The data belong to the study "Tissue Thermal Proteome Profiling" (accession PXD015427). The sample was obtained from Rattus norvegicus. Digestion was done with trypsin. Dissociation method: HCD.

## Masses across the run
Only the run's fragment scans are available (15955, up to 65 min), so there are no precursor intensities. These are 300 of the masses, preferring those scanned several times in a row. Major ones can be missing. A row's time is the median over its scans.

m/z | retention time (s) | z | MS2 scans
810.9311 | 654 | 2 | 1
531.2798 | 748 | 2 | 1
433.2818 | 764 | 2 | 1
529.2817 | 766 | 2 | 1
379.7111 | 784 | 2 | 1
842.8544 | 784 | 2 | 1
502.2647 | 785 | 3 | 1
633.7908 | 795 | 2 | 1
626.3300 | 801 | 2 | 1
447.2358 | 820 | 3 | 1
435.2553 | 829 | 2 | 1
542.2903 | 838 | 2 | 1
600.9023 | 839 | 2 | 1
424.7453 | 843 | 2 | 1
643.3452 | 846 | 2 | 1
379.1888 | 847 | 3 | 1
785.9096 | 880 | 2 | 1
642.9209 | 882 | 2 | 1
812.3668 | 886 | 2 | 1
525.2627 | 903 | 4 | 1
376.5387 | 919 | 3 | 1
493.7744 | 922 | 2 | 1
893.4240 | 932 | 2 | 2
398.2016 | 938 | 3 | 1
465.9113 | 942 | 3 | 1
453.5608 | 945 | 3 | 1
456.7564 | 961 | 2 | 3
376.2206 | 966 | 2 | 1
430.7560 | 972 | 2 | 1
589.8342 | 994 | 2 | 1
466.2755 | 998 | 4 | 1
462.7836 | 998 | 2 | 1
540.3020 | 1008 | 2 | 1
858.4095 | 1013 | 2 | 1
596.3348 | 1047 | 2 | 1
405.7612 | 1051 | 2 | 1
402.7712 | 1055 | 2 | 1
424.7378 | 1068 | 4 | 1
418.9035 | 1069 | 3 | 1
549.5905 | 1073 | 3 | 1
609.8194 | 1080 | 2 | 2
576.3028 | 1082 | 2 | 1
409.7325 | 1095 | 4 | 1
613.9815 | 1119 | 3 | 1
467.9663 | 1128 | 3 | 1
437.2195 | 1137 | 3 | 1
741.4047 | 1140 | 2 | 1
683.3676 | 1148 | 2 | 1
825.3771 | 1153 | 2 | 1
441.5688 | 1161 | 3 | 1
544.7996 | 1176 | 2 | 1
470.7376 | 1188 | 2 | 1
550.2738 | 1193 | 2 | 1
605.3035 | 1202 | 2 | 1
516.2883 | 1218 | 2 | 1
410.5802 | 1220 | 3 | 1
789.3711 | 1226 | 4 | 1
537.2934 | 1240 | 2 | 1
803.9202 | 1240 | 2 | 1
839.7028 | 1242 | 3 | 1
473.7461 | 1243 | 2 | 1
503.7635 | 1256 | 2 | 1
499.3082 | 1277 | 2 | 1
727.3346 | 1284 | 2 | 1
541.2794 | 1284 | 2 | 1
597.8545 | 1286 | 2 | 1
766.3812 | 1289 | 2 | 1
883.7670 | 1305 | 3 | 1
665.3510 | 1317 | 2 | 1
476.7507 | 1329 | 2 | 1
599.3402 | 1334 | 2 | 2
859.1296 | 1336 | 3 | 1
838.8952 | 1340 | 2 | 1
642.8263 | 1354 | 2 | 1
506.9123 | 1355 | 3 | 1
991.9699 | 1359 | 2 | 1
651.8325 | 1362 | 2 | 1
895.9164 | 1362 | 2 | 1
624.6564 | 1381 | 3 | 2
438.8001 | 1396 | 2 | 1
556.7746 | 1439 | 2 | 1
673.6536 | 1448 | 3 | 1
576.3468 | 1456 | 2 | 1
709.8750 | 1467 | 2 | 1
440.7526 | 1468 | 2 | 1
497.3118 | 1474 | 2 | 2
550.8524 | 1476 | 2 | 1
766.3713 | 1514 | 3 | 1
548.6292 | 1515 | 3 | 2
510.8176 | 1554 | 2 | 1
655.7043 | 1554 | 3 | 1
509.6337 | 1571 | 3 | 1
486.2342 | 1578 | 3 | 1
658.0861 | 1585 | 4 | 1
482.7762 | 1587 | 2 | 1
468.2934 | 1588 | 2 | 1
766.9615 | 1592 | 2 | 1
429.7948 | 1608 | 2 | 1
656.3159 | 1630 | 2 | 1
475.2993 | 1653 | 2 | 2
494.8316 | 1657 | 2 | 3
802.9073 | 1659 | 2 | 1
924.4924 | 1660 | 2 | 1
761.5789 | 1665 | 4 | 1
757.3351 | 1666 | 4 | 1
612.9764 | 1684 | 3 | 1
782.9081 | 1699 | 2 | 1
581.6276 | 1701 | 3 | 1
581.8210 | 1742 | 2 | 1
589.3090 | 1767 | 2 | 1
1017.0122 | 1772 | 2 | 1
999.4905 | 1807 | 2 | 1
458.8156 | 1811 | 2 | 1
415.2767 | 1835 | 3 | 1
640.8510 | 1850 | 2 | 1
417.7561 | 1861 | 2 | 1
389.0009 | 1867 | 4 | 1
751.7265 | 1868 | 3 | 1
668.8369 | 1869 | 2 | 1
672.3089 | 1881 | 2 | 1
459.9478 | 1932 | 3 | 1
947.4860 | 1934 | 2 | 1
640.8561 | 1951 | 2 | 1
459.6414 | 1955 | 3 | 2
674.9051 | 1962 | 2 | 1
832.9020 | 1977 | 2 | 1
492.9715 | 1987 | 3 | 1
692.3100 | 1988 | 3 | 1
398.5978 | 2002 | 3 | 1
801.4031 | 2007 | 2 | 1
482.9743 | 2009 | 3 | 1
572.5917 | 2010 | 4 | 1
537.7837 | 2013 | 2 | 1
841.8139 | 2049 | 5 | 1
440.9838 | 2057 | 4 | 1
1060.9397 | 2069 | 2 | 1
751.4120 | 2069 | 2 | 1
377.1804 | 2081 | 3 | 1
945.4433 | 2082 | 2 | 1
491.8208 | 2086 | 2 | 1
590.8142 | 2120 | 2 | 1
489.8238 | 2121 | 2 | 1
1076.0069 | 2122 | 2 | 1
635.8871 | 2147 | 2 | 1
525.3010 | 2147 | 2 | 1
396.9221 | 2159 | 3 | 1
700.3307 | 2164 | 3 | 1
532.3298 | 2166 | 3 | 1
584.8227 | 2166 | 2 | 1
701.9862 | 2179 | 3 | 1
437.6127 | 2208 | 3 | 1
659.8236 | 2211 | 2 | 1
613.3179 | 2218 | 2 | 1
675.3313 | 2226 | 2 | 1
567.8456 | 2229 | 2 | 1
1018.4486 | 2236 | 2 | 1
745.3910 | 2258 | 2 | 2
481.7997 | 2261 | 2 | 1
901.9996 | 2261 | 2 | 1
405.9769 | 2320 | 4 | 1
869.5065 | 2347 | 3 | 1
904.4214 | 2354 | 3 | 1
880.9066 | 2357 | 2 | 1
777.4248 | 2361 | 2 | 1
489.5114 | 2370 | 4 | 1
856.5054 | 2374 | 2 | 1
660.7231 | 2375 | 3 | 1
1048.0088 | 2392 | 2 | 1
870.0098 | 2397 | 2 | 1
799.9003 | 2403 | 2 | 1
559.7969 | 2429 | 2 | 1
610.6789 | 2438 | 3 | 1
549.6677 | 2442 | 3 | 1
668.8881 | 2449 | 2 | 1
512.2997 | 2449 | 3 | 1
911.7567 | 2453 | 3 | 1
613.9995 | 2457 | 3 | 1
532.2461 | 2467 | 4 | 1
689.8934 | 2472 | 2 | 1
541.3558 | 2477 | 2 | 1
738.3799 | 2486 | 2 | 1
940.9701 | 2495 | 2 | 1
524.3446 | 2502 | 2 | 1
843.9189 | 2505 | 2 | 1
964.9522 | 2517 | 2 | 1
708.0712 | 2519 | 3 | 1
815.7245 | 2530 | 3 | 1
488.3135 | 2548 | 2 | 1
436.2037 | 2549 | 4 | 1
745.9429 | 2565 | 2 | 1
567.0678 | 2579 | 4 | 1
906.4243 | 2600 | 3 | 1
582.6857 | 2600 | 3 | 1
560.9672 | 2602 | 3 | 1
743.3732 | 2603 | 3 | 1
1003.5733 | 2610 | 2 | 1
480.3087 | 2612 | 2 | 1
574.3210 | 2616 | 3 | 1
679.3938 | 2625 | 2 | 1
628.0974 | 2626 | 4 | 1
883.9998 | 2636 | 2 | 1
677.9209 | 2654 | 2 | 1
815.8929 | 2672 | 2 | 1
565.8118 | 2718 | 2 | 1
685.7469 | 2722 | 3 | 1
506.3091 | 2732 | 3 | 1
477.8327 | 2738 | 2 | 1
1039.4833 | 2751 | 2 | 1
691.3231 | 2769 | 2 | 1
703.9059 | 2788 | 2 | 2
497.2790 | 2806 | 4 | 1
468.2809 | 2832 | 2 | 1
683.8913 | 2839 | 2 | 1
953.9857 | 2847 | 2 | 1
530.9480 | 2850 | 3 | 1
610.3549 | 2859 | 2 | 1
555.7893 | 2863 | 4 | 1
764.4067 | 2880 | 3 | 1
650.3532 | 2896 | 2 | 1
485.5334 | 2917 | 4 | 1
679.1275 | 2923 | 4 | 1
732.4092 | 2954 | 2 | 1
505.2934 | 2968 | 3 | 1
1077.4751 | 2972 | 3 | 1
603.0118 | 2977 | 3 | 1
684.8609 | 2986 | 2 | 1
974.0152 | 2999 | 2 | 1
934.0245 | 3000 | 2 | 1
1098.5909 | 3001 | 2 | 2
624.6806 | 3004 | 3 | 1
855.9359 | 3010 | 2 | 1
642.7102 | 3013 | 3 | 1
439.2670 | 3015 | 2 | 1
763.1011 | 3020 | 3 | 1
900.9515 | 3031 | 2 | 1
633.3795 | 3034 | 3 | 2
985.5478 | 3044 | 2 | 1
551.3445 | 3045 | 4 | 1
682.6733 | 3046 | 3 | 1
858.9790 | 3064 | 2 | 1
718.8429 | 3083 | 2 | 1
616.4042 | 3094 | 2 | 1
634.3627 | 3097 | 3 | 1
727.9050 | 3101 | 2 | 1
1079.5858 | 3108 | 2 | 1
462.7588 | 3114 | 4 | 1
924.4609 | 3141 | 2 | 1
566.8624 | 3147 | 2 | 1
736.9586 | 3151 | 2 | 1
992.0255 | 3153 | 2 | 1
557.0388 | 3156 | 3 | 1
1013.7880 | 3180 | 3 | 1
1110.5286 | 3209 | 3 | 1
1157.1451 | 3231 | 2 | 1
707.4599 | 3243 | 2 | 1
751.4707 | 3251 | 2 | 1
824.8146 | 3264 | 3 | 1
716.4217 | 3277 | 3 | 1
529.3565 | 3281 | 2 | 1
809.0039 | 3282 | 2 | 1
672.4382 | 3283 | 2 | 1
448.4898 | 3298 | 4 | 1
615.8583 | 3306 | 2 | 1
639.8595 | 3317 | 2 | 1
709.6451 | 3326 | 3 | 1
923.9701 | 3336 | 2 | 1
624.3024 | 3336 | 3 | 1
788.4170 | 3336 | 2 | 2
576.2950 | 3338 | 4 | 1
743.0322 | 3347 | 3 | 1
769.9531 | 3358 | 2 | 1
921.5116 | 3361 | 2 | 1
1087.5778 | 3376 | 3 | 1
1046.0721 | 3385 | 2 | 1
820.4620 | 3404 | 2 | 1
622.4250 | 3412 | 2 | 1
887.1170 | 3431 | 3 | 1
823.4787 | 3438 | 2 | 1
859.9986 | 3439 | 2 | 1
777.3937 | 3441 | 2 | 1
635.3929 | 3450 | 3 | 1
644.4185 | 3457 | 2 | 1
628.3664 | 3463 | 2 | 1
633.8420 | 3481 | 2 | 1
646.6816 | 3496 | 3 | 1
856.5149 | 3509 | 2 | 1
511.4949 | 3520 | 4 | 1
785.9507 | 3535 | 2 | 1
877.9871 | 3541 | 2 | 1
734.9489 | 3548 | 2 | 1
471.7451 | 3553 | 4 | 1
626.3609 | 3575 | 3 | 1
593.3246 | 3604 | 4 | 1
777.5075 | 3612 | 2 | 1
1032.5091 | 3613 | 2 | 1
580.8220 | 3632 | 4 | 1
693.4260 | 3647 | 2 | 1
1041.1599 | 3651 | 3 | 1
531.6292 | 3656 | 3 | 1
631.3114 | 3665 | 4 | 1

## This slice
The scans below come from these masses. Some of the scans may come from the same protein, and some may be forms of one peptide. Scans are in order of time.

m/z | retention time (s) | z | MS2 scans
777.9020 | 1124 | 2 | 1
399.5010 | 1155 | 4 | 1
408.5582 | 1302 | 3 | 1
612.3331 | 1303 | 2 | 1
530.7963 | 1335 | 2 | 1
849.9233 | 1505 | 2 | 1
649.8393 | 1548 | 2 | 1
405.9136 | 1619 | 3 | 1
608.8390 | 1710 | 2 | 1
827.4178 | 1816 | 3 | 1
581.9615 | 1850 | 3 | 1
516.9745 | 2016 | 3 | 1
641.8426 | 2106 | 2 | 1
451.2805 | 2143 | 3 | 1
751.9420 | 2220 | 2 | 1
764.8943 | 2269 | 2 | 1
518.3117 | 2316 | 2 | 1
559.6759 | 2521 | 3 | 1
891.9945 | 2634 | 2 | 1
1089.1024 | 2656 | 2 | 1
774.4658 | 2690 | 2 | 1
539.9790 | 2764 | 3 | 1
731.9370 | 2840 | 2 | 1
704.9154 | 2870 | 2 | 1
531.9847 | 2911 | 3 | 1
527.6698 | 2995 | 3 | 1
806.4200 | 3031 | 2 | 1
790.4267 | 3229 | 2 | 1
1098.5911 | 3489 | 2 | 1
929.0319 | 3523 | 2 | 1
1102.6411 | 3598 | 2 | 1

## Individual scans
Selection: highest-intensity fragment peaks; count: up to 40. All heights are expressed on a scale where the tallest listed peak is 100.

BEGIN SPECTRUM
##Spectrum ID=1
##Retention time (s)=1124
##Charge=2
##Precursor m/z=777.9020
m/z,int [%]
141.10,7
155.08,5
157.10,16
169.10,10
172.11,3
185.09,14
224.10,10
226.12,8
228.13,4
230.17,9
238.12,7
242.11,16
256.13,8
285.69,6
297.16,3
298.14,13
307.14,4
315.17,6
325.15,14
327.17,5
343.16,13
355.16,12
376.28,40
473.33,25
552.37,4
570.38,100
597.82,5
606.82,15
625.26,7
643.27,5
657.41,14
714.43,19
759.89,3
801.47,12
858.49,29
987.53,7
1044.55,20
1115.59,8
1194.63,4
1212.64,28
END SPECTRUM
Assignment: SPGTPAGEGSGSPPK[TMT6plex], near certain
Interpreted peaks: 376.28 y1, 473.33 y2, 570.38 y3, 657.41 y4, 714.43 y5, 801.47 y6, 858.49 y7, 987.53 y8, 1044.55 y9, 1115.59 y10, 1212.64 y11, 606.82 y11++, 185.09 b2, 242.11 b3, 343.16 b4, 552.37 y3-H2O, 1194.63 y11-H2O, 597.82 y11-H2O++, 224.10 b3-H2O, 325.15 b4-H2O, 157.10 a2, 315.17 a4, 141.10 internal PA-CO, 155.08 internal PG, 169.10 internal PA, 226.12 internal PAG, 238.12 internal PGT-H2O, 256.13 internal PGT, 327.17 internal GTPA, 355.16 internal PAGE, 230.17 tag ion

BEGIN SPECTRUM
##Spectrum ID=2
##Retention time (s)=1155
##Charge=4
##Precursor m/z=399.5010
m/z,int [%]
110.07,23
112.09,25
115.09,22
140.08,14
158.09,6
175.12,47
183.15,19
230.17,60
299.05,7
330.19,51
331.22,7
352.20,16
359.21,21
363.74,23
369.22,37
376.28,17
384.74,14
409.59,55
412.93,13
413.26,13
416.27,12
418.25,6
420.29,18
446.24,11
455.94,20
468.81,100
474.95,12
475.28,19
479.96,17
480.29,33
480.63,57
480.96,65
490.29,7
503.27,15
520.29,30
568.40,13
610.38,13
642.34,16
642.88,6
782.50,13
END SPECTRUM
Assignment: [TMT6plex]-ESGRPIK[TMT6plex]PPR, near certain
Interpreted peaks: 175.12 y1, 369.22 y3, 363.74 y4++, 420.29 y5++, 468.81 y6++, 412.93 y9+++, 359.21 b1, 446.24 b2, 503.27 b3, 330.19 b4++, 409.59 b7+++, 158.09 y1-NH3, 352.20 y3-NH3, 610.38 y9-NH3++, 642.34 b4-NH3, 331.22 a1, 418.25 a2, 568.40 internal PIK[TMT6plex], 112.09 imm. R-NH3, 230.17 tag ion, 413.26 y9+++ isotope

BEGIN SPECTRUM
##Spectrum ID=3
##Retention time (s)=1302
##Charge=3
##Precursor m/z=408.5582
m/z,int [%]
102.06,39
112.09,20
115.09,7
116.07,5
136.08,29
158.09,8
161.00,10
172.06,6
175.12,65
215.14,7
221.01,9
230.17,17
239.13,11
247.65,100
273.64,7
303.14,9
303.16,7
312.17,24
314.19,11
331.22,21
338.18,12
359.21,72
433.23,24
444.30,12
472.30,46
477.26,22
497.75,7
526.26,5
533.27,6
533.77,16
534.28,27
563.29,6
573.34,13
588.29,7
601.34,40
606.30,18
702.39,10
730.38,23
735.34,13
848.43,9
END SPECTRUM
Assignment: [TMT6plex]-ELEEYRR, near certain
Interpreted peaks: 175.12 y1, 331.22 y2, 247.65 y3++, 312.17 y4++, 433.23 y6++, 359.21 b1, 472.30 b2, 601.34 b3, 730.38 b4, 158.09 y1-NH3, 314.19 y2-NH3, 477.26 y3-NH3, 239.13 y3-NH3++, 606.30 y4-NH3, 303.16 y4-H2O++, 735.34 y5-NH3, 848.43 y6-NH3, 444.30 a2, 573.34 a3, 702.39 a4, 102.06 imm. E, 112.09 imm. R-NH3, 136.08 imm. Y, 230.17 tag ion

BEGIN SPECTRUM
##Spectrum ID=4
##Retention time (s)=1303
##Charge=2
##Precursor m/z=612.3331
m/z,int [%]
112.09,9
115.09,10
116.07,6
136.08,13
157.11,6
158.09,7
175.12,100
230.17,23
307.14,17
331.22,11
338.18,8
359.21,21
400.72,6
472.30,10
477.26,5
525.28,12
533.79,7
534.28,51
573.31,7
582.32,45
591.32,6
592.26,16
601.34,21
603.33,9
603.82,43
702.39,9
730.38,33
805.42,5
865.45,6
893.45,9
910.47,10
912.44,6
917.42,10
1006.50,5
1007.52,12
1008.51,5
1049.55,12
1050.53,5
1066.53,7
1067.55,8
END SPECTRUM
The same neutral mass as scan 3, in a different charge state and at about the same time. The peaks in common include scan 3's b1, b2, b3, b4, y1 and y2.
Assignment: [TMT6plex]-ELEEYRR, near certain
Interpreted peaks: 175.12 y1, 331.22 y2, 865.45 y6, 359.21 b1, 472.30 b2, 601.34 b3, 730.38 b4, 893.45 b5, 1049.55 b6, 525.28 b6++, 157.11 y1-H2O, 158.09 y1-NH3, 477.26 y3-NH3, 702.39 a4, 603.33 precursor-H2O++, 603.82 precursor-NH3++, 112.09 imm. R-NH3, 136.08 imm. Y, 230.17 tag ion

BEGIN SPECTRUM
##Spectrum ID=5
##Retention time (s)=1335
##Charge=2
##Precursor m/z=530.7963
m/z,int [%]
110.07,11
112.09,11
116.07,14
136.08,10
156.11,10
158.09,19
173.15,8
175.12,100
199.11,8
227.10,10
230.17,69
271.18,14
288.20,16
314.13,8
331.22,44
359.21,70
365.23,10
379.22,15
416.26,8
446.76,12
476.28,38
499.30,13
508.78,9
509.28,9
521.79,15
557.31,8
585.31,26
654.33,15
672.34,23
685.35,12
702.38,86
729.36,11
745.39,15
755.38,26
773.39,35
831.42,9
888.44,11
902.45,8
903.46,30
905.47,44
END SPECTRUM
Assignment: [TMT6plex]-EPESTLR, very likely
Interpreted peaks: 175.12 y1, 288.20 y2, 476.28 y4, 702.38 y6, 359.21 b1, 585.31 b3, 672.34 b4, 773.39 b5, 158.09 y1-NH3, 271.18 y2-NH3, 685.35 y6-NH3, 654.33 b4-H2O, 755.38 b5-H2O, 331.22 a1, 557.31 a3, 745.39 a5, 521.79 precursor-H2O++, 199.11 internal PE-CO, 227.10 internal PE, 314.13 internal PES, 112.09 imm. R-NH3, 230.17 tag ion

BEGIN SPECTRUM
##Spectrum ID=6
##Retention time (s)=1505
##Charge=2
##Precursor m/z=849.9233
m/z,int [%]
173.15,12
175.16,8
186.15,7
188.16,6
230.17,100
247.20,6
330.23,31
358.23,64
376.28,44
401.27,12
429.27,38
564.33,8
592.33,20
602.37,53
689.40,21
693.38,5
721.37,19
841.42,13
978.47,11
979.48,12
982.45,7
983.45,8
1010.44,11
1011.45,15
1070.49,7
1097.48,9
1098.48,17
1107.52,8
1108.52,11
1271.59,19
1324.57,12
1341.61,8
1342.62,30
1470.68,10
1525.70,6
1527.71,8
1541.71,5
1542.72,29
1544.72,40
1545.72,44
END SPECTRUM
Assignment: [TMT6plex]-QAYEEC[Carbamidomethyl]SPEK[TMT6plex], near certain
Interpreted peaks: 376.28 y1, 602.37 y3, 689.40 y4, 978.47 y6, 1107.52 y7, 1341.61 y9, 358.23 b1, 429.27 b2, 592.33 b3, 721.37 b4, 1010.44 b6, 1097.48 b7, 330.23 a1, 401.27 a2, 564.33 a3, 693.38 a4, 982.45 a6, 230.17 tag ion, 979.48 y6 isotope, 983.45 a6 isotope

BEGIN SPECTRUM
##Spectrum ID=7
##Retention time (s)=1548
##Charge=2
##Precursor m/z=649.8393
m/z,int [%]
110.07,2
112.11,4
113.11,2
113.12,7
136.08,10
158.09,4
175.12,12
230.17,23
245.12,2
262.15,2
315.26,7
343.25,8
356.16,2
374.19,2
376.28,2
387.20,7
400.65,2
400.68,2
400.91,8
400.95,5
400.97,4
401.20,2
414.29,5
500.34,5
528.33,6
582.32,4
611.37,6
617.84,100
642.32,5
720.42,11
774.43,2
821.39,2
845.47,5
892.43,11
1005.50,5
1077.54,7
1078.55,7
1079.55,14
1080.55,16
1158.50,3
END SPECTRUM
Assignment: [TMT6plex]-LANM[Oxidation]YAQSR, near certain
Interpreted peaks: 175.12 y1, 262.15 y2, 343.25 b1, 414.29 b2, 528.33 b3, 158.09 y1-NH3, 245.12 y2-NH3, 821.39 y7-CH4SO, 892.43 y8-CH4SO, 611.37 b4-CH4SO, 774.43 b5-CH4SO, 845.47 b6-CH4SO, 315.26 a1, 500.34 a3, 617.84 precursor-CH4SO++, 136.08 imm. Y, 230.17 tag ion

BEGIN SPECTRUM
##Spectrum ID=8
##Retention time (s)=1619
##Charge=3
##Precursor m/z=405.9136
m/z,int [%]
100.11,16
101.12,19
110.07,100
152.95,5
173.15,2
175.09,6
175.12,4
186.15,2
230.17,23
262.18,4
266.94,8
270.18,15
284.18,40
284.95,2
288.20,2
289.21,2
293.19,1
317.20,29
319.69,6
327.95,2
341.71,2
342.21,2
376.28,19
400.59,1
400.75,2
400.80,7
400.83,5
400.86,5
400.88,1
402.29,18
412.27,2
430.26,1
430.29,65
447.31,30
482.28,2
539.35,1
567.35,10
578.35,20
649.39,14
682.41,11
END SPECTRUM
Assignment: [TMT6plex]-SIHAMAK[TMT6plex], near certain
Interpreted peaks: 376.28 y1, 447.31 y2, 578.35 y3, 649.39 y4, 317.20 b1, 430.29 b2, 567.35 b3, 284.18 b3++, 319.69 b4++, 412.27 b2-H2O, 289.21 a1, 402.29 a2, 539.35 a3, 110.07 imm. H, 230.17 tag ion

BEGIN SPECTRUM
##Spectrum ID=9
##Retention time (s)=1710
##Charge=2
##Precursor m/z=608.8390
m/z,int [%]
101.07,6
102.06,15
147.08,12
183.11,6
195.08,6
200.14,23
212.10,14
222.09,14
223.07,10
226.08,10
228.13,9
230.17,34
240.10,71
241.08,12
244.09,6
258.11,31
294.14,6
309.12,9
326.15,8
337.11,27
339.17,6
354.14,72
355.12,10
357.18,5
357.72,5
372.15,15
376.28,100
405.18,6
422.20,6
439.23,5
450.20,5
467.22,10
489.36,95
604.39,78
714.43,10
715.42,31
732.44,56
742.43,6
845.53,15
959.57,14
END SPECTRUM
Assignment: EQNLQDIK[TMT6plex], near certain
Interpreted peaks: 376.28 y1, 489.36 y2, 604.39 y3, 732.44 y4, 845.53 y5, 959.57 y6, 258.11 b2, 372.15 b3, 714.43 y4-H2O, 715.42 y4-NH3, 357.72 y4-H2O++, 240.10 b2-H2O, 241.08 b2-NH3, 354.14 b3-H2O, 355.12 b3-NH3, 467.22 b4-H2O, 102.06 a1, 200.14 internal NL-CO, 228.13 internal NL, 244.09 internal QD, 357.18 internal LQD, 101.07 imm. Q, 230.17 tag ion

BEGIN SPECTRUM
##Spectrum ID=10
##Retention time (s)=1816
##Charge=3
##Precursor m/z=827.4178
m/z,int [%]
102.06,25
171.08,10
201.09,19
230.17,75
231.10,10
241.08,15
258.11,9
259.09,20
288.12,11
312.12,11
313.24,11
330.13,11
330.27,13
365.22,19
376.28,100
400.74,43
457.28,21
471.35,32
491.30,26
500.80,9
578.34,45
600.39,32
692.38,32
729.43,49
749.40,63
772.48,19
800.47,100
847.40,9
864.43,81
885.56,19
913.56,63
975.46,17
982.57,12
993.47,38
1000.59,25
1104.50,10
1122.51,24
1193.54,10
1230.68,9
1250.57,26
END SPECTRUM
Assignment: unassigned

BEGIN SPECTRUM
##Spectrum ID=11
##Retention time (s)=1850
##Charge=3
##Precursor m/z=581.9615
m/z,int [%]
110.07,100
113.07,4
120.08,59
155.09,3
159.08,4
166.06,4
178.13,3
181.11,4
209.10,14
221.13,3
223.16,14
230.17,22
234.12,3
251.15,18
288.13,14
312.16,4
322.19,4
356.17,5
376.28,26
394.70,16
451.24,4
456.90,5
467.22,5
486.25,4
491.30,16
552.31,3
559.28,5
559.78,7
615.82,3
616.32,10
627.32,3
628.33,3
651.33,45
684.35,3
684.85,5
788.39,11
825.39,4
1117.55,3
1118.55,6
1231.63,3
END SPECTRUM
Assignment: GTFAHLSELHC[Carbamidomethyl]DK[TMT6plex], near certain
Interpreted peaks: 376.28 y1, 491.30 y2, 651.33 y3, 788.39 y4, 394.70 y4++, 451.24 y5++, 1117.55 y7, 559.28 y7++, 615.82 y8++, 684.35 y9++, 159.08 b2, 627.32 b6, 288.13 b3-H2O, 825.39 b8-H2O, 181.11 internal AH-CO, 209.10 internal AH, 223.16 internal HL-CO, 251.15 internal HL, 322.19 internal AHL, 356.17 internal FAH, 467.22 internal HLSE, 110.07 imm. H, 120.08 imm. F, 230.17 tag ion, 684.85 y9++ isotope

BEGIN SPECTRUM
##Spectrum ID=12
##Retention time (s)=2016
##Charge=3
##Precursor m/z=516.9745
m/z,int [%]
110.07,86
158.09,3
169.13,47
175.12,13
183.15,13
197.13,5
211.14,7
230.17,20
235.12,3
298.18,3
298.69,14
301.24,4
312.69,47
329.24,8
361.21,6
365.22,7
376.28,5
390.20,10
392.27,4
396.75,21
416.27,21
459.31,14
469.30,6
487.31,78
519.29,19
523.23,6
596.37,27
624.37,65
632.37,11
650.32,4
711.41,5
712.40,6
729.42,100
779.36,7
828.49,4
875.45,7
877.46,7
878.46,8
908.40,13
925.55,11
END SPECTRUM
Assignment: [TMT6plex]-VSAHPVPLSTGVR, near certain
Interpreted peaks: 175.12 y1, 519.29 y5, 632.37 y6, 729.42 y7, 365.22 y7++, 828.49 y8, 925.55 y9, 329.24 b1, 416.27 b2, 487.31 b3, 624.37 b4, 312.69 b4++, 361.21 b5++, 158.09 y1-NH3, 711.41 y7-H2O, 712.40 y7-NH3, 469.30 b3-H2O, 301.24 a1, 459.31 a3, 596.37 a4, 169.13 internal PV-CO, 183.15 internal PL-CO, 197.13 internal PV, 211.14 internal PL, 235.12 internal HP, 298.18 internal PLS, 110.07 imm. H, 230.17 tag ion

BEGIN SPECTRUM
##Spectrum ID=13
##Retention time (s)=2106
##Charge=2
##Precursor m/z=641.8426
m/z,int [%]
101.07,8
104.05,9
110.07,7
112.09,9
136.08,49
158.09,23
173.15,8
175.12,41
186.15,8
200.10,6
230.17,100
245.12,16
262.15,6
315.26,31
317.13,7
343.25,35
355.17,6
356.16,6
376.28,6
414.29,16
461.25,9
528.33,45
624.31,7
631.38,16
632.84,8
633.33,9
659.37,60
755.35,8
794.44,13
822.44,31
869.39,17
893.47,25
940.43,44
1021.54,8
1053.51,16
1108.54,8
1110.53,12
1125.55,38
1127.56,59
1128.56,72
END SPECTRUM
Against scan 7, the neutral mass is about 15.99 Da lighter. Recurring here: scan 7's b1, b2, b3, y1 and y2.
Assignment: [TMT6plex]-LANMYAQSR, near certain
Interpreted peaks: 175.12 y1, 262.15 y2, 461.25 y4, 624.31 y5, 755.35 y6, 869.39 y7, 940.43 y8, 343.25 b1, 414.29 b2, 528.33 b3, 659.37 b4, 822.44 b5, 893.47 b6, 1021.54 b7, 158.09 y1-NH3, 245.12 y2-NH3, 315.26 a1, 631.38 a4, 794.44 a5, 632.84 precursor-H2O++, 633.33 precursor-NH3++, 200.10 internal AQ, 317.13 internal ANM, 101.07 imm. Q, 104.05 imm. M, 112.09 imm. R-NH3, 136.08 imm. Y, 230.17 tag ion

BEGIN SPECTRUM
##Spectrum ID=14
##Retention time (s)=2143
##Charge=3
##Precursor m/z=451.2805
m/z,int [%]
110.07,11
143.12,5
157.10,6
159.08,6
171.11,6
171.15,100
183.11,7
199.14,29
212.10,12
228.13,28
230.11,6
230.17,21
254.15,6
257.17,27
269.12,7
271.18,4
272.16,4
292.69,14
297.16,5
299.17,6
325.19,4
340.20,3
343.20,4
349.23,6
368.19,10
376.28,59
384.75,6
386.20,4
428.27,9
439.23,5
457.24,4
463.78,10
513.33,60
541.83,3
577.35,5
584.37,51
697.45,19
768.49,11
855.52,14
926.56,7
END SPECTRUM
Assignment: VVAGVASALAHK[TMT6plex], near certain
Interpreted peaks: 376.28 y1, 513.33 y2, 257.17 y2++, 584.37 y3, 292.69 y3++, 697.45 y4, 349.23 y4++, 768.49 y5, 384.75 y5++, 855.52 y6, 428.27 y6++, 926.56 y7, 463.78 y7++, 541.83 y9++, 577.35 y10++, 199.14 b2, 171.15 a2, 143.12 internal VA-CO, 157.10 internal GV, 159.08 internal AS, 171.11 internal VA, 212.10 internal ASA-H2O, 228.13 internal VAG, 230.11 internal ASA, 254.15 internal SAL-H2O, 272.16 internal SAL, 299.17 internal AGVA, 343.20 internal ASAL, 110.07 imm. H, 230.17 tag ion

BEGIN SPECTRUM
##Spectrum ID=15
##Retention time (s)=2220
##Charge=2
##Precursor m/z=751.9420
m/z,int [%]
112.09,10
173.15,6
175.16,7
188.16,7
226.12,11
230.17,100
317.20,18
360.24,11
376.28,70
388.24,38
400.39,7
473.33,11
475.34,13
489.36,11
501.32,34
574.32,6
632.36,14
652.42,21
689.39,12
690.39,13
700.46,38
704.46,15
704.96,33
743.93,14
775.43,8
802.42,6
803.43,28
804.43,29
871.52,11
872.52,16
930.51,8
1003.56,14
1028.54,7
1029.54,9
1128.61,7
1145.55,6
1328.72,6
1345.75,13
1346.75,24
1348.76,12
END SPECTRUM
Assignment: [TMT6plex]-SAIMGNPQVK[TMT6plex], near certain
Interpreted peaks: 376.28 y1, 475.34 y2, 700.46 y4, 871.52 y6, 317.20 b1, 388.24 b2, 501.32 b3, 632.36 b4, 689.39 b5, 803.43 b6, 1028.54 b8, 360.24 a2, 473.33 a3, 775.43 a6, 226.12 internal PQ, 230.17 tag ion, 804.43 b6 isotope

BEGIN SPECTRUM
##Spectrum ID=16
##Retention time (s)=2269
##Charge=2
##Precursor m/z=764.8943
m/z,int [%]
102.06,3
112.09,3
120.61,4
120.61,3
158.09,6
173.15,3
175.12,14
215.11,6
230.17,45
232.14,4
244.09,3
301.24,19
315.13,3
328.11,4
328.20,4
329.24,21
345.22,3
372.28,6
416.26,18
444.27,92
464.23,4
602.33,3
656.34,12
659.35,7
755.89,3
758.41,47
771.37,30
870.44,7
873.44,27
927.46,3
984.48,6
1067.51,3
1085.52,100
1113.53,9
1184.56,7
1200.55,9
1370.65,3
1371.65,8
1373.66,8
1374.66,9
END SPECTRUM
Assignment: [TMT6plex]-VN[Deamidated]PDDVGGEALGR, near certain
Interpreted peaks: 175.12 y1, 232.14 y2, 345.22 y3, 416.26 y4, 602.33 y6, 659.35 y7, 758.41 y8, 873.44 y9, 1085.52 y11, 1200.55 y12, 329.24 b1, 444.27 b2, 656.34 b4, 771.37 b5, 870.44 b6, 927.46 b7, 984.48 b8, 1113.53 b9, 1184.56 b10, 158.09 y1-NH3, 215.11 y2-NH3, 328.20 y3-NH3, 1067.51 y11-H2O, 301.24 a1, 755.89 precursor-H2O++, 244.09 internal GGE, 315.13 internal GGEA, 328.11 internal N[Deamidated]PD, 102.06 imm. E, 112.09 imm. R-NH3, 230.17 tag ion

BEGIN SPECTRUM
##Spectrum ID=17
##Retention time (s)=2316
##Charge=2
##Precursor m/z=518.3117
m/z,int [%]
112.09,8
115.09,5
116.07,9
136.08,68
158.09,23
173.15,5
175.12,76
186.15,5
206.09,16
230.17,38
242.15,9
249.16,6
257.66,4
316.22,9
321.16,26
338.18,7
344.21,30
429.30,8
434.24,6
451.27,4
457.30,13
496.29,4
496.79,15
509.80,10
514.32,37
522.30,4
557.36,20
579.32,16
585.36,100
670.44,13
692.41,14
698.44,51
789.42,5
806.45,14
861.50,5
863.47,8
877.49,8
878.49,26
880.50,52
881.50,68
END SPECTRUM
Assignment: [TMT6plex]-NLGALYR, near certain
Interpreted peaks: 175.12 y1, 338.18 y2, 451.27 y3, 522.30 y4, 579.32 y5, 692.41 y6, 344.21 b1, 457.30 b2, 514.32 b3, 585.36 b4, 698.44 b5, 861.50 b6, 158.09 y1-NH3, 321.16 y2-NH3, 434.24 y3-NH3, 316.22 a1, 429.30 a2, 557.36 a4, 670.44 a5, 509.80 precursor-NH3++, 242.15 internal LGA, 112.09 imm. R-NH3, 136.08 imm. Y, 230.17 tag ion

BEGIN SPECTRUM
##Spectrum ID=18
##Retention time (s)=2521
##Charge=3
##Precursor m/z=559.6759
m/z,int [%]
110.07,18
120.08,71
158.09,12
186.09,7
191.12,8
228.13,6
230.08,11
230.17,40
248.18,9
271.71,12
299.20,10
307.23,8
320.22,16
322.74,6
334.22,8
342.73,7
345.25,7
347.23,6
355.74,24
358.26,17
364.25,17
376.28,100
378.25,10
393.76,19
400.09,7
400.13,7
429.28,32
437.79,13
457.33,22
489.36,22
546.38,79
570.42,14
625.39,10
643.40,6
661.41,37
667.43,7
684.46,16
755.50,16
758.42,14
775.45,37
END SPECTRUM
Assignment: [TMT6plex]-KVINAFNDGLK[TMT6plex], likely; or K[TMT6plex]VINAFNDGLK[TMT6plex], long shot
Interpreted peaks for the leading candidate: 376.28 y1, 489.36 y2, 546.38 y3, 661.41 y4, 775.45 y5, 358.26 b1, 457.33 b2, 570.42 b3, 684.46 b4, 342.73 b4++, 755.50 b5, 378.25 b5++, 643.40 y4-H2O, 758.42 y5-NH3, 667.43 b4-NH3, 334.22 b4-NH3++, 158.09 internal NA-CO, 186.09 internal NA, 228.13 internal IN, 230.08 internal ND, 120.08 imm. F, 230.17 tag ion

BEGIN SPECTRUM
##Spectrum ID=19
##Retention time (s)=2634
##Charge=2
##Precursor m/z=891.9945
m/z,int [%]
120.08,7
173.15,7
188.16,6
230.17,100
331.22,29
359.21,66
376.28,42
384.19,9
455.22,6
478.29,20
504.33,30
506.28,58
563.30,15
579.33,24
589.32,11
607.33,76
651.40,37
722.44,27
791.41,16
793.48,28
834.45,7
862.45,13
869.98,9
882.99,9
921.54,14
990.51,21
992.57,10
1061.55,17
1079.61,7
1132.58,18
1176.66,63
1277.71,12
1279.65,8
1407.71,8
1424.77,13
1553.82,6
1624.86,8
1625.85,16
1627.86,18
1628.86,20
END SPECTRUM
Assignment: [TMT6plex]-EFTPSAQAAFQK[TMT6plex], near certain
Interpreted peaks: 376.28 y1, 504.33 y2, 651.40 y3, 722.44 y4, 793.48 y5, 921.54 y6, 992.57 y7, 1079.61 y8, 1176.66 y9, 1277.71 y10, 1424.77 y11, 359.21 b1, 506.28 b2, 607.33 b3, 791.41 b5, 862.45 b6, 990.51 b7, 1061.55 b8, 1132.58 b9, 1279.65 b10, 1407.71 b11, 589.32 b3-H2O, 331.22 a1, 478.29 a2, 579.33 a3, 834.45 a6, 882.99 precursor-H2O++, 384.19 internal PSAQ, 455.22 internal PSAQA, 120.08 imm. F, 230.17 tag ion

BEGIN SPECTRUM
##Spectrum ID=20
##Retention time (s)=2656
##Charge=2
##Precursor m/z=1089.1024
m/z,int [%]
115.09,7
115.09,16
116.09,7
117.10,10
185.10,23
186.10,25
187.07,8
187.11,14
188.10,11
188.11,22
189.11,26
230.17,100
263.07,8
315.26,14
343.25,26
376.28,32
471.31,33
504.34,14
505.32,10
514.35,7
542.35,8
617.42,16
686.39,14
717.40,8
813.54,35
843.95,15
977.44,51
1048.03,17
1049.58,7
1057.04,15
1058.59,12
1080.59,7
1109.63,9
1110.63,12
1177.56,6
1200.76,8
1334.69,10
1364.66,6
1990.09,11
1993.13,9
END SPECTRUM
Assignment: [TMT6plex]-LQAC[Carbamidomethyl]C[Carbamidomethyl]DK[TMT6plex]PELQK[TMT6plex], likely
Interpreted peaks: 376.28 y1, 504.34 y2, 617.42 y3, 1200.76 y6, 343.25 b1, 471.31 b2, 542.35 b3, 977.44 b6, 1334.69 b7, 315.26 a1, 514.35 a3, 1080.59 precursor-NH3++, 230.17 tag ion

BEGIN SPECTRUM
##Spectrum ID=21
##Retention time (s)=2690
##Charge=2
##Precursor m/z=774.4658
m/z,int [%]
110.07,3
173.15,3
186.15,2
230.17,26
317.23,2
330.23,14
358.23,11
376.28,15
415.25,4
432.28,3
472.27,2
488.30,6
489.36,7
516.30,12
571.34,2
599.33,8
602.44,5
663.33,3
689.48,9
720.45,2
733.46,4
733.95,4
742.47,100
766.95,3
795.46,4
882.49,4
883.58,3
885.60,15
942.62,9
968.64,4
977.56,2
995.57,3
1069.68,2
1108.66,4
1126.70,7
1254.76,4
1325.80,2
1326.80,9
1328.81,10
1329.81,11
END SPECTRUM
Assignment: [TMT6plex]-QGTM[Oxidation]PVSLLK[TMT6plex], near certain
Interpreted peaks: 376.28 y1, 489.36 y2, 602.44 y3, 689.48 y4, 885.60 y6, 358.23 b1, 415.25 b2, 516.30 b3, 663.33 b4, 968.64 y7-CH4SO, 1069.68 y8-CH4SO, 1126.70 y9-CH4SO, 599.33 b4-CH4SO, 795.46 b6-CH4SO, 882.49 b7-CH4SO, 995.57 b8-CH4SO, 1108.66 b9-CH4SO, 330.23 a1, 488.30 a3, 742.47 precursor-CH4SO++, 230.17 tag ion

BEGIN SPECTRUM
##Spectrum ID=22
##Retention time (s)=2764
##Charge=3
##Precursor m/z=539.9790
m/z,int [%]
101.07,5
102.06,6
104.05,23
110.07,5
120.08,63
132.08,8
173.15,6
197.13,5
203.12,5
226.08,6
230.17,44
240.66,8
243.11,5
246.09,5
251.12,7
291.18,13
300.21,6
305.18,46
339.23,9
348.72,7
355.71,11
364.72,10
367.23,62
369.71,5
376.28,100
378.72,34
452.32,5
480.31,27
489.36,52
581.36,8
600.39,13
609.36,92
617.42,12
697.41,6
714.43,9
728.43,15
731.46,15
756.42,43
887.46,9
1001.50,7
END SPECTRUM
Assignment: [TMT6plex]-HLEFMNQLK[TMT6plex], near certain
Interpreted peaks: 376.28 y1, 489.36 y2, 617.42 y3, 731.46 y4, 367.23 b1, 480.31 b2, 240.66 b2++, 609.36 b3, 305.18 b3++, 756.42 b4, 378.72 b4++, 887.46 b5, 1001.50 b6, 600.39 y3-NH3, 714.43 y4-NH3, 369.71 b4-H2O++, 339.23 a1, 452.32 a2, 581.36 a3, 728.43 a4, 243.11 internal NQ, 246.09 internal MN, 101.07 imm. Q, 102.06 imm. E, 104.05 imm. M, 110.07 imm. H, 120.08 imm. F, 230.17 tag ion

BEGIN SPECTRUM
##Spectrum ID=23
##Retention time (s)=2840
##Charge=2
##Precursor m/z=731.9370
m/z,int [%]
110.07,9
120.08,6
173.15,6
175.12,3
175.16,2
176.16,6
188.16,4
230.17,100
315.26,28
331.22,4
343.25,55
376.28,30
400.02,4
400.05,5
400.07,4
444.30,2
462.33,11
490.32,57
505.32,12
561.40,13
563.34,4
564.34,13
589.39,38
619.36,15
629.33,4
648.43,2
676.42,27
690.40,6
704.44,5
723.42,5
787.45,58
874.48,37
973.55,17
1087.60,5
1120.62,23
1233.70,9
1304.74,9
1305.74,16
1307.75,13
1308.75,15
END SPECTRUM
Assignment: [TMT6plex]-LFVSPANEK[TMT6plex], near certain
Interpreted peaks: 376.28 y1, 505.32 y2, 619.36 y3, 690.40 y4, 787.45 y5, 874.48 y6, 973.55 y7, 1120.62 y8, 343.25 b1, 490.32 b2, 589.39 b3, 676.42 b4, 1087.60 b8, 315.26 a1, 462.33 a2, 561.40 a3, 648.43 a4, 723.42 precursor-NH3++, 120.08 imm. F, 230.17 tag ion

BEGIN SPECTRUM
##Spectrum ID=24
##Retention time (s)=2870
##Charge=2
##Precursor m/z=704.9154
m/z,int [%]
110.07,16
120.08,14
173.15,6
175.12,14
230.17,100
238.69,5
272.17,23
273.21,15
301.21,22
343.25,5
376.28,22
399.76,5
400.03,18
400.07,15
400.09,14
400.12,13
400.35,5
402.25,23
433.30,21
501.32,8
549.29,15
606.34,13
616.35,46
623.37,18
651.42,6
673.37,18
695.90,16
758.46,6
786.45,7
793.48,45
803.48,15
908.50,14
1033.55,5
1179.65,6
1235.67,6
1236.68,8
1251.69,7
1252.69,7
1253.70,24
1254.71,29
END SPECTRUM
Assignment: [TMT6plex]-ATVSGLW[Dioxidation]GK[TMT6plex], very likely
Interpreted peaks: 376.28 y1, 433.30 y2, 908.50 y6, 301.21 b1, 402.25 b2, 501.32 b3, 758.46 b6, 1033.55 b8, 273.21 a1, 695.90 precursor-H2O++, 230.17 tag ion

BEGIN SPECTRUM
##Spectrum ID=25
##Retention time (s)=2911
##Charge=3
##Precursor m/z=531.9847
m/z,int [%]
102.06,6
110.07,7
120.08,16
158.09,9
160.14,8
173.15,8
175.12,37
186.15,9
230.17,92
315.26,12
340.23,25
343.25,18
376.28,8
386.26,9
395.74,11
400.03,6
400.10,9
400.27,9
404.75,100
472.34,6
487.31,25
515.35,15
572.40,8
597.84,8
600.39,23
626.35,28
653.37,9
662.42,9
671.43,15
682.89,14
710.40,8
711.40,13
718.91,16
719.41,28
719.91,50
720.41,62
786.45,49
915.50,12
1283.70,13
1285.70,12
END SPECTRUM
Assignment: none found

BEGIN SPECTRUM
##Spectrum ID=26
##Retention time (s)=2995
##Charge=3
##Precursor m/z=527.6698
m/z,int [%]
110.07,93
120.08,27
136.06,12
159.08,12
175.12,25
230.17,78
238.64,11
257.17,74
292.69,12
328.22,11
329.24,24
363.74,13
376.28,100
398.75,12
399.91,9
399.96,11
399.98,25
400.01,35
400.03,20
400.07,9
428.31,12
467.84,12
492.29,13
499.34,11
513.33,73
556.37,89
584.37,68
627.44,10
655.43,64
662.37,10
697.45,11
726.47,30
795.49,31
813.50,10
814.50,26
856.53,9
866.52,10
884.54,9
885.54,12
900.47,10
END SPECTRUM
Compared with scan 14, this peptide measures about 229.17 Da heavier. The peaks in common include that scan's y1, y2, y2++, y3, y3++ and y4. Moved by the same mass: scan 14's b2 to 428.31.
Assignment: [TMT6plex]-VVAGVASALAHK[TMT6plex], near certain
Interpreted peaks: 376.28 y1, 513.33 y2, 257.17 y2++, 584.37 y3, 292.69 y3++, 697.45 y4, 329.24 b1, 428.31 b2, 499.34 b3, 556.37 b4, 655.43 b5, 726.47 b6, 813.50 b7, 884.54 b8, 795.49 b7-H2O, 866.52 b8-H2O, 627.44 a5, 159.08 internal AS, 110.07 imm. H, 230.17 tag ion

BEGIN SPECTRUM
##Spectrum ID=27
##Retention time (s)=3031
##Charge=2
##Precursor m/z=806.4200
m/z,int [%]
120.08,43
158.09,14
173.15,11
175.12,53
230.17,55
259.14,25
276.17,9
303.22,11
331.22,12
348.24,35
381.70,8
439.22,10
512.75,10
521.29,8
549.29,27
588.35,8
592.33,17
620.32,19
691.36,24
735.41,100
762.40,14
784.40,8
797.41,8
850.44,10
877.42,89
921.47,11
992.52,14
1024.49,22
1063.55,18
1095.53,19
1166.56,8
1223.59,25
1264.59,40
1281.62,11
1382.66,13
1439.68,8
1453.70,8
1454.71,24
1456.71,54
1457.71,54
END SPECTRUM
Assignment: [TMT6plex]-TW[Dioxidation]AAADFAAGITR, very likely
Interpreted peaks: 175.12 y1, 276.17 y2, 588.35 y6, 735.41 y7, 850.44 y8, 921.47 y9, 992.52 y10, 1063.55 y11, 1281.62 y12, 331.22 b1, 549.29 b2, 620.32 b3, 691.36 b4, 762.40 b5, 877.42 b6, 1024.49 b7, 1095.53 b8, 1166.56 b9, 1223.59 b10, 158.09 y1-NH3, 259.14 y2-NH3, 1264.59 y12-NH3, 303.22 a1, 521.29 a2, 592.33 a3, 797.41 precursor-H2O++, 120.08 imm. F, 230.17 tag ion

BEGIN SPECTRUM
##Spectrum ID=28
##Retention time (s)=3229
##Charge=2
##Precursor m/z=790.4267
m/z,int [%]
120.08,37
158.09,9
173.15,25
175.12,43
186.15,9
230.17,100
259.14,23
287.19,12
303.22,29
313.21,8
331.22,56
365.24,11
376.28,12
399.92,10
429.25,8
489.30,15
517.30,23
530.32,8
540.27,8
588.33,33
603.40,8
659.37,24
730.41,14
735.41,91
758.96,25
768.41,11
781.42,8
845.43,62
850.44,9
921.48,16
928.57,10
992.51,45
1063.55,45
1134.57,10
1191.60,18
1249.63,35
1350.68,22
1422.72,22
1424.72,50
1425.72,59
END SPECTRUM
Against scan 27, this peptide measures about 31.99 Da lighter. Recurring here: scan 27's b1, y1, y7, y8 and y9. Shifted by that mass: that scan's b2 to 517.30, b3 to 588.33, b4 to 659.37, b5 to 730.41, b6 to 845.43.
Assignment: [TMT6plex]-TWAAADFAAGITR, near certain
Interpreted peaks: 175.12 y1, 735.41 y7, 850.44 y8, 921.48 y9, 1249.63 y12, 331.22 b1, 517.30 b2, 588.33 b3, 659.37 b4, 730.41 b5, 845.43 b6, 992.51 b7, 1063.55 b8, 1134.57 b9, 1191.60 b10, 158.09 y1-NH3, 259.14 y2-NH3, 429.25 y4-NH3, 303.22 a1, 489.30 a2, 781.42 precursor-H2O++, 120.08 imm. F, 230.17 tag ion

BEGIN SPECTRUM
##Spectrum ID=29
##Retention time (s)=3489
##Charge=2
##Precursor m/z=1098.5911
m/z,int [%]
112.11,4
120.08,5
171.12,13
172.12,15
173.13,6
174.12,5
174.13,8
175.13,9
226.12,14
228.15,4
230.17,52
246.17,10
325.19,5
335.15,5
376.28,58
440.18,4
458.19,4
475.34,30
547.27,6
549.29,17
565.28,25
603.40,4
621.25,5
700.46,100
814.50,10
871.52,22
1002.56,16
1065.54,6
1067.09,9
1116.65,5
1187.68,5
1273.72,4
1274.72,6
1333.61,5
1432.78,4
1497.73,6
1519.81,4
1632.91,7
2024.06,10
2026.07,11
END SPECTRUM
Against scan 15, this peptide measures about 693.30 Da heavier. The peaks in common include that scan's y1, y2, y4 and y6.
Assignment: [TMT6plex]-FGDLSSASAIM[Oxidation]GNPQVK[TMT6plex], near certain
Interpreted peaks: 376.28 y1, 475.34 y2, 603.40 y3, 700.46 y4, 814.50 y5, 871.52 y6, 549.29 b3, 1065.54 b9, 226.12 internal PQ, 325.19 internal PQV, 120.08 imm. F, 230.17 tag ion

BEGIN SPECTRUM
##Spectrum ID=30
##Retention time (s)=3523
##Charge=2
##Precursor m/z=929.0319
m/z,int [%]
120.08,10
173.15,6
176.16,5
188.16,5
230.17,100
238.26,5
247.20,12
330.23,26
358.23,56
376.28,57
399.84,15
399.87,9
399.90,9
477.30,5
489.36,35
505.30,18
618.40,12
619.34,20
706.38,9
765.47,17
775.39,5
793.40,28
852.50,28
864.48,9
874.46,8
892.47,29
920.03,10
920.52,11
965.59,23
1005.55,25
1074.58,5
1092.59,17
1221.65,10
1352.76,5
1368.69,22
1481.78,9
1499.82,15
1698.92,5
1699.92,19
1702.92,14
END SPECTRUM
Assignment: [TMT6plex]-QFNSSVLSFEIK[TMT6plex], near certain
Interpreted peaks: 376.28 y1, 489.36 y2, 618.40 y3, 765.47 y4, 852.50 y5, 965.59 y6, 1352.76 y10, 1499.82 y11, 358.23 b1, 505.30 b2, 619.34 b3, 706.38 b4, 793.40 b5, 892.47 b6, 1005.55 b7, 1092.59 b8, 1368.69 b10, 1481.78 b11, 775.39 b5-H2O, 874.46 b6-H2O, 1074.58 b8-H2O, 1221.65 b9-H2O, 330.23 a1, 477.30 a2, 864.48 a6, 920.03 precursor-H2O++, 920.52 precursor-NH3++, 120.08 imm. F, 230.17 tag ion

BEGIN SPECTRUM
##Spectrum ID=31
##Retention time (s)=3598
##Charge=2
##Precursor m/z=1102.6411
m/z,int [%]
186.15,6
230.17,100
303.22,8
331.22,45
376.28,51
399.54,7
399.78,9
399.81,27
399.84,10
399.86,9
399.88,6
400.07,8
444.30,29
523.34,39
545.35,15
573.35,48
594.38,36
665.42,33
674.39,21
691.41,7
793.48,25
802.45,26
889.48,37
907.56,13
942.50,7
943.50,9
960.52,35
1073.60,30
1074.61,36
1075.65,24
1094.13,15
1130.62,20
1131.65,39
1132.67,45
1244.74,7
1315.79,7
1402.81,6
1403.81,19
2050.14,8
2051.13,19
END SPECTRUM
Assignment: [TMT6plex]-TLETQSALGPALQAAFK[TMT6plex], near certain
Interpreted peaks: 376.28 y1, 523.34 y2, 594.38 y3, 665.42 y4, 793.48 y5, 1131.65 y9, 1244.74 y10, 1315.79 y11, 1402.81 y12, 331.22 b1, 444.30 b2, 573.35 b3, 674.39 b4, 802.45 b5, 889.48 b6, 960.52 b7, 1073.60 b8, 1130.62 b9, 942.50 b7-H2O, 943.50 b7-NH3, 303.22 a1, 545.35 a3, 1094.13 precursor-NH3++, 230.17 tag ion, 1074.61 b8 isotope

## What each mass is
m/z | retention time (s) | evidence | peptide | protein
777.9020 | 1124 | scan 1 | SPGTPAGEGSGSPPK[TMT6plex] | Add1
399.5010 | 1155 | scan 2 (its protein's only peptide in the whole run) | [TMT6plex]-ESGRPIK[TMT6plex]PPR | Brd2 (rests on one peptide)
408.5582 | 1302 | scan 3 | [TMT6plex]-ELEEYRR | Add1
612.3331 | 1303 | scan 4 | [TMT6plex]-ELEEYRR | Add1
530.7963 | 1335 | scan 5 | [TMT6plex]-EPESTLR | Rbm25
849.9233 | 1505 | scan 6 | [TMT6plex]-QAYEEC[Carbamidomethyl]SPEK[TMT6plex] | Nmi
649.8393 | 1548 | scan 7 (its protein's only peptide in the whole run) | [TMT6plex]-LANM[Oxidation]YAQSR | Abcg3l1 (rests on one peptide)
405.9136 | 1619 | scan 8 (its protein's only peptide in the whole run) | [TMT6plex]-SIHAMAK[TMT6plex] | Pbrm1 (rests on one peptide)
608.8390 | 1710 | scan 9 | EQNLQDIK[TMT6plex] | Add1
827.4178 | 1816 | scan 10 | no label | -
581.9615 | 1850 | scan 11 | GTFAHLSELHC[Carbamidomethyl]DK[TMT6plex] | Hbb (or a close relative)
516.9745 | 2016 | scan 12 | [TMT6plex]-VSAHPVPLSTGVR | Nmi
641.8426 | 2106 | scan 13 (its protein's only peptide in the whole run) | [TMT6plex]-LANMYAQSR | Abcg3l1 (rests on one peptide)
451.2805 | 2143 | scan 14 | VVAGVASALAHK[TMT6plex] | Hbb (or a close relative)
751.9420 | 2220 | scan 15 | [TMT6plex]-SAIMGNPQVK[TMT6plex] | Hemoglobin subunit beta-2 (P11517) (or a close relative)
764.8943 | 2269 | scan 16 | [TMT6plex]-VN[Deamidated]PDDVGGEALGR | Hbb (or a close relative)
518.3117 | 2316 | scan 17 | [TMT6plex]-NLGALYR | Klc1 (or a close relative)
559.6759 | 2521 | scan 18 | [TMT6plex]-KVINAFNDGLK[TMT6plex] (site uncertain) | Hbb (or a close relative)
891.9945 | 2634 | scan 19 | [TMT6plex]-EFTPSAQAAFQK[TMT6plex] | a variant or close relative of Hbb
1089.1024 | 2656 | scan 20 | [TMT6plex]-LQAC[Carbamidomethyl]C[Carbamidomethyl]DK[TMT6plex]PELQK[TMT6plex] (uncertain) | -
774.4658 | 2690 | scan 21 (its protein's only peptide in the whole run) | [TMT6plex]-QGTM[Oxidation]PVSLLK[TMT6plex] | Nup43 (rests on one peptide)
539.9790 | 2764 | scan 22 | [TMT6plex]-HLEFMNQLK[TMT6plex] | Klc1
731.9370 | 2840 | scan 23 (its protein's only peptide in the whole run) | [TMT6plex]-LFVSPANEK[TMT6plex] | Ccdc174 (rests on one peptide)
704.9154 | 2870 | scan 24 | [TMT6plex]-ATVSGLW[Dioxidation]GK[TMT6plex] | Hemoglobin subunit beta-2 (P11517) (or a close relative)
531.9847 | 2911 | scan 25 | no label | -
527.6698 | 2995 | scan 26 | [TMT6plex]-VVAGVASALAHK[TMT6plex] | Hbb (or a close relative)
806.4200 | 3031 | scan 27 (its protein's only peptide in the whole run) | [TMT6plex]-TW[Dioxidation]AAADFAAGITR | Rat MHC class I cell surface antigen mRNA (Q31265) (rests on one peptide)
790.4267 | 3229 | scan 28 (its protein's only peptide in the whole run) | [TMT6plex]-TWAAADFAAGITR | Rat MHC class I cell surface antigen mRNA (Q31265) (rests on one peptide)
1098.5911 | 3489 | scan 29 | [TMT6plex]-FGDLSSASAIM[Oxidation]GNPQVK[TMT6plex] | Hemoglobin subunit beta-2 (P11517) (or a close relative)
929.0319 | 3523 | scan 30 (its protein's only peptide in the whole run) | [TMT6plex]-QFNSSVLSFEIK[TMT6plex] | Tifa (rests on one peptide)
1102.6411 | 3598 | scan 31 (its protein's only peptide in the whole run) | [TMT6plex]-TLETQSALGPALQAAFK[TMT6plex] | Sec24a (rests on one peptide)

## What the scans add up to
- Scans 1, 3, 4 and 9: 3 peptides of Alpha-adducin (Add1, Q63028). These scans cover residues 355-369, 508-515 and 571-577 of its 735 residues.
- Scans 6 and 12: 2 peptides of N-myc (and STAT) interactor (Nmi, A0ABK0L347). These scans cover residues 7-16 and 133-145 of its 324 residues.
- Scans 11, 14, 16, 18, 19 and 26: 5 peptides of Hemoglobin subunit beta-1 (Hbb, P02091) or of its close relatives.
- Scans 15, 24 and 29: 3 peptides of Hemoglobin subunit beta-2 (P11517). These scans cover residues 10-18 and 46-62 of its 147 residues.
- Scans 17 and 22: 2 peptides of Kinesin light chain 1 (Klc1, P37285). These scans cover residues 147-155 and 469-475 of its 560 residues. 1 of the peptides could also come from a close relative.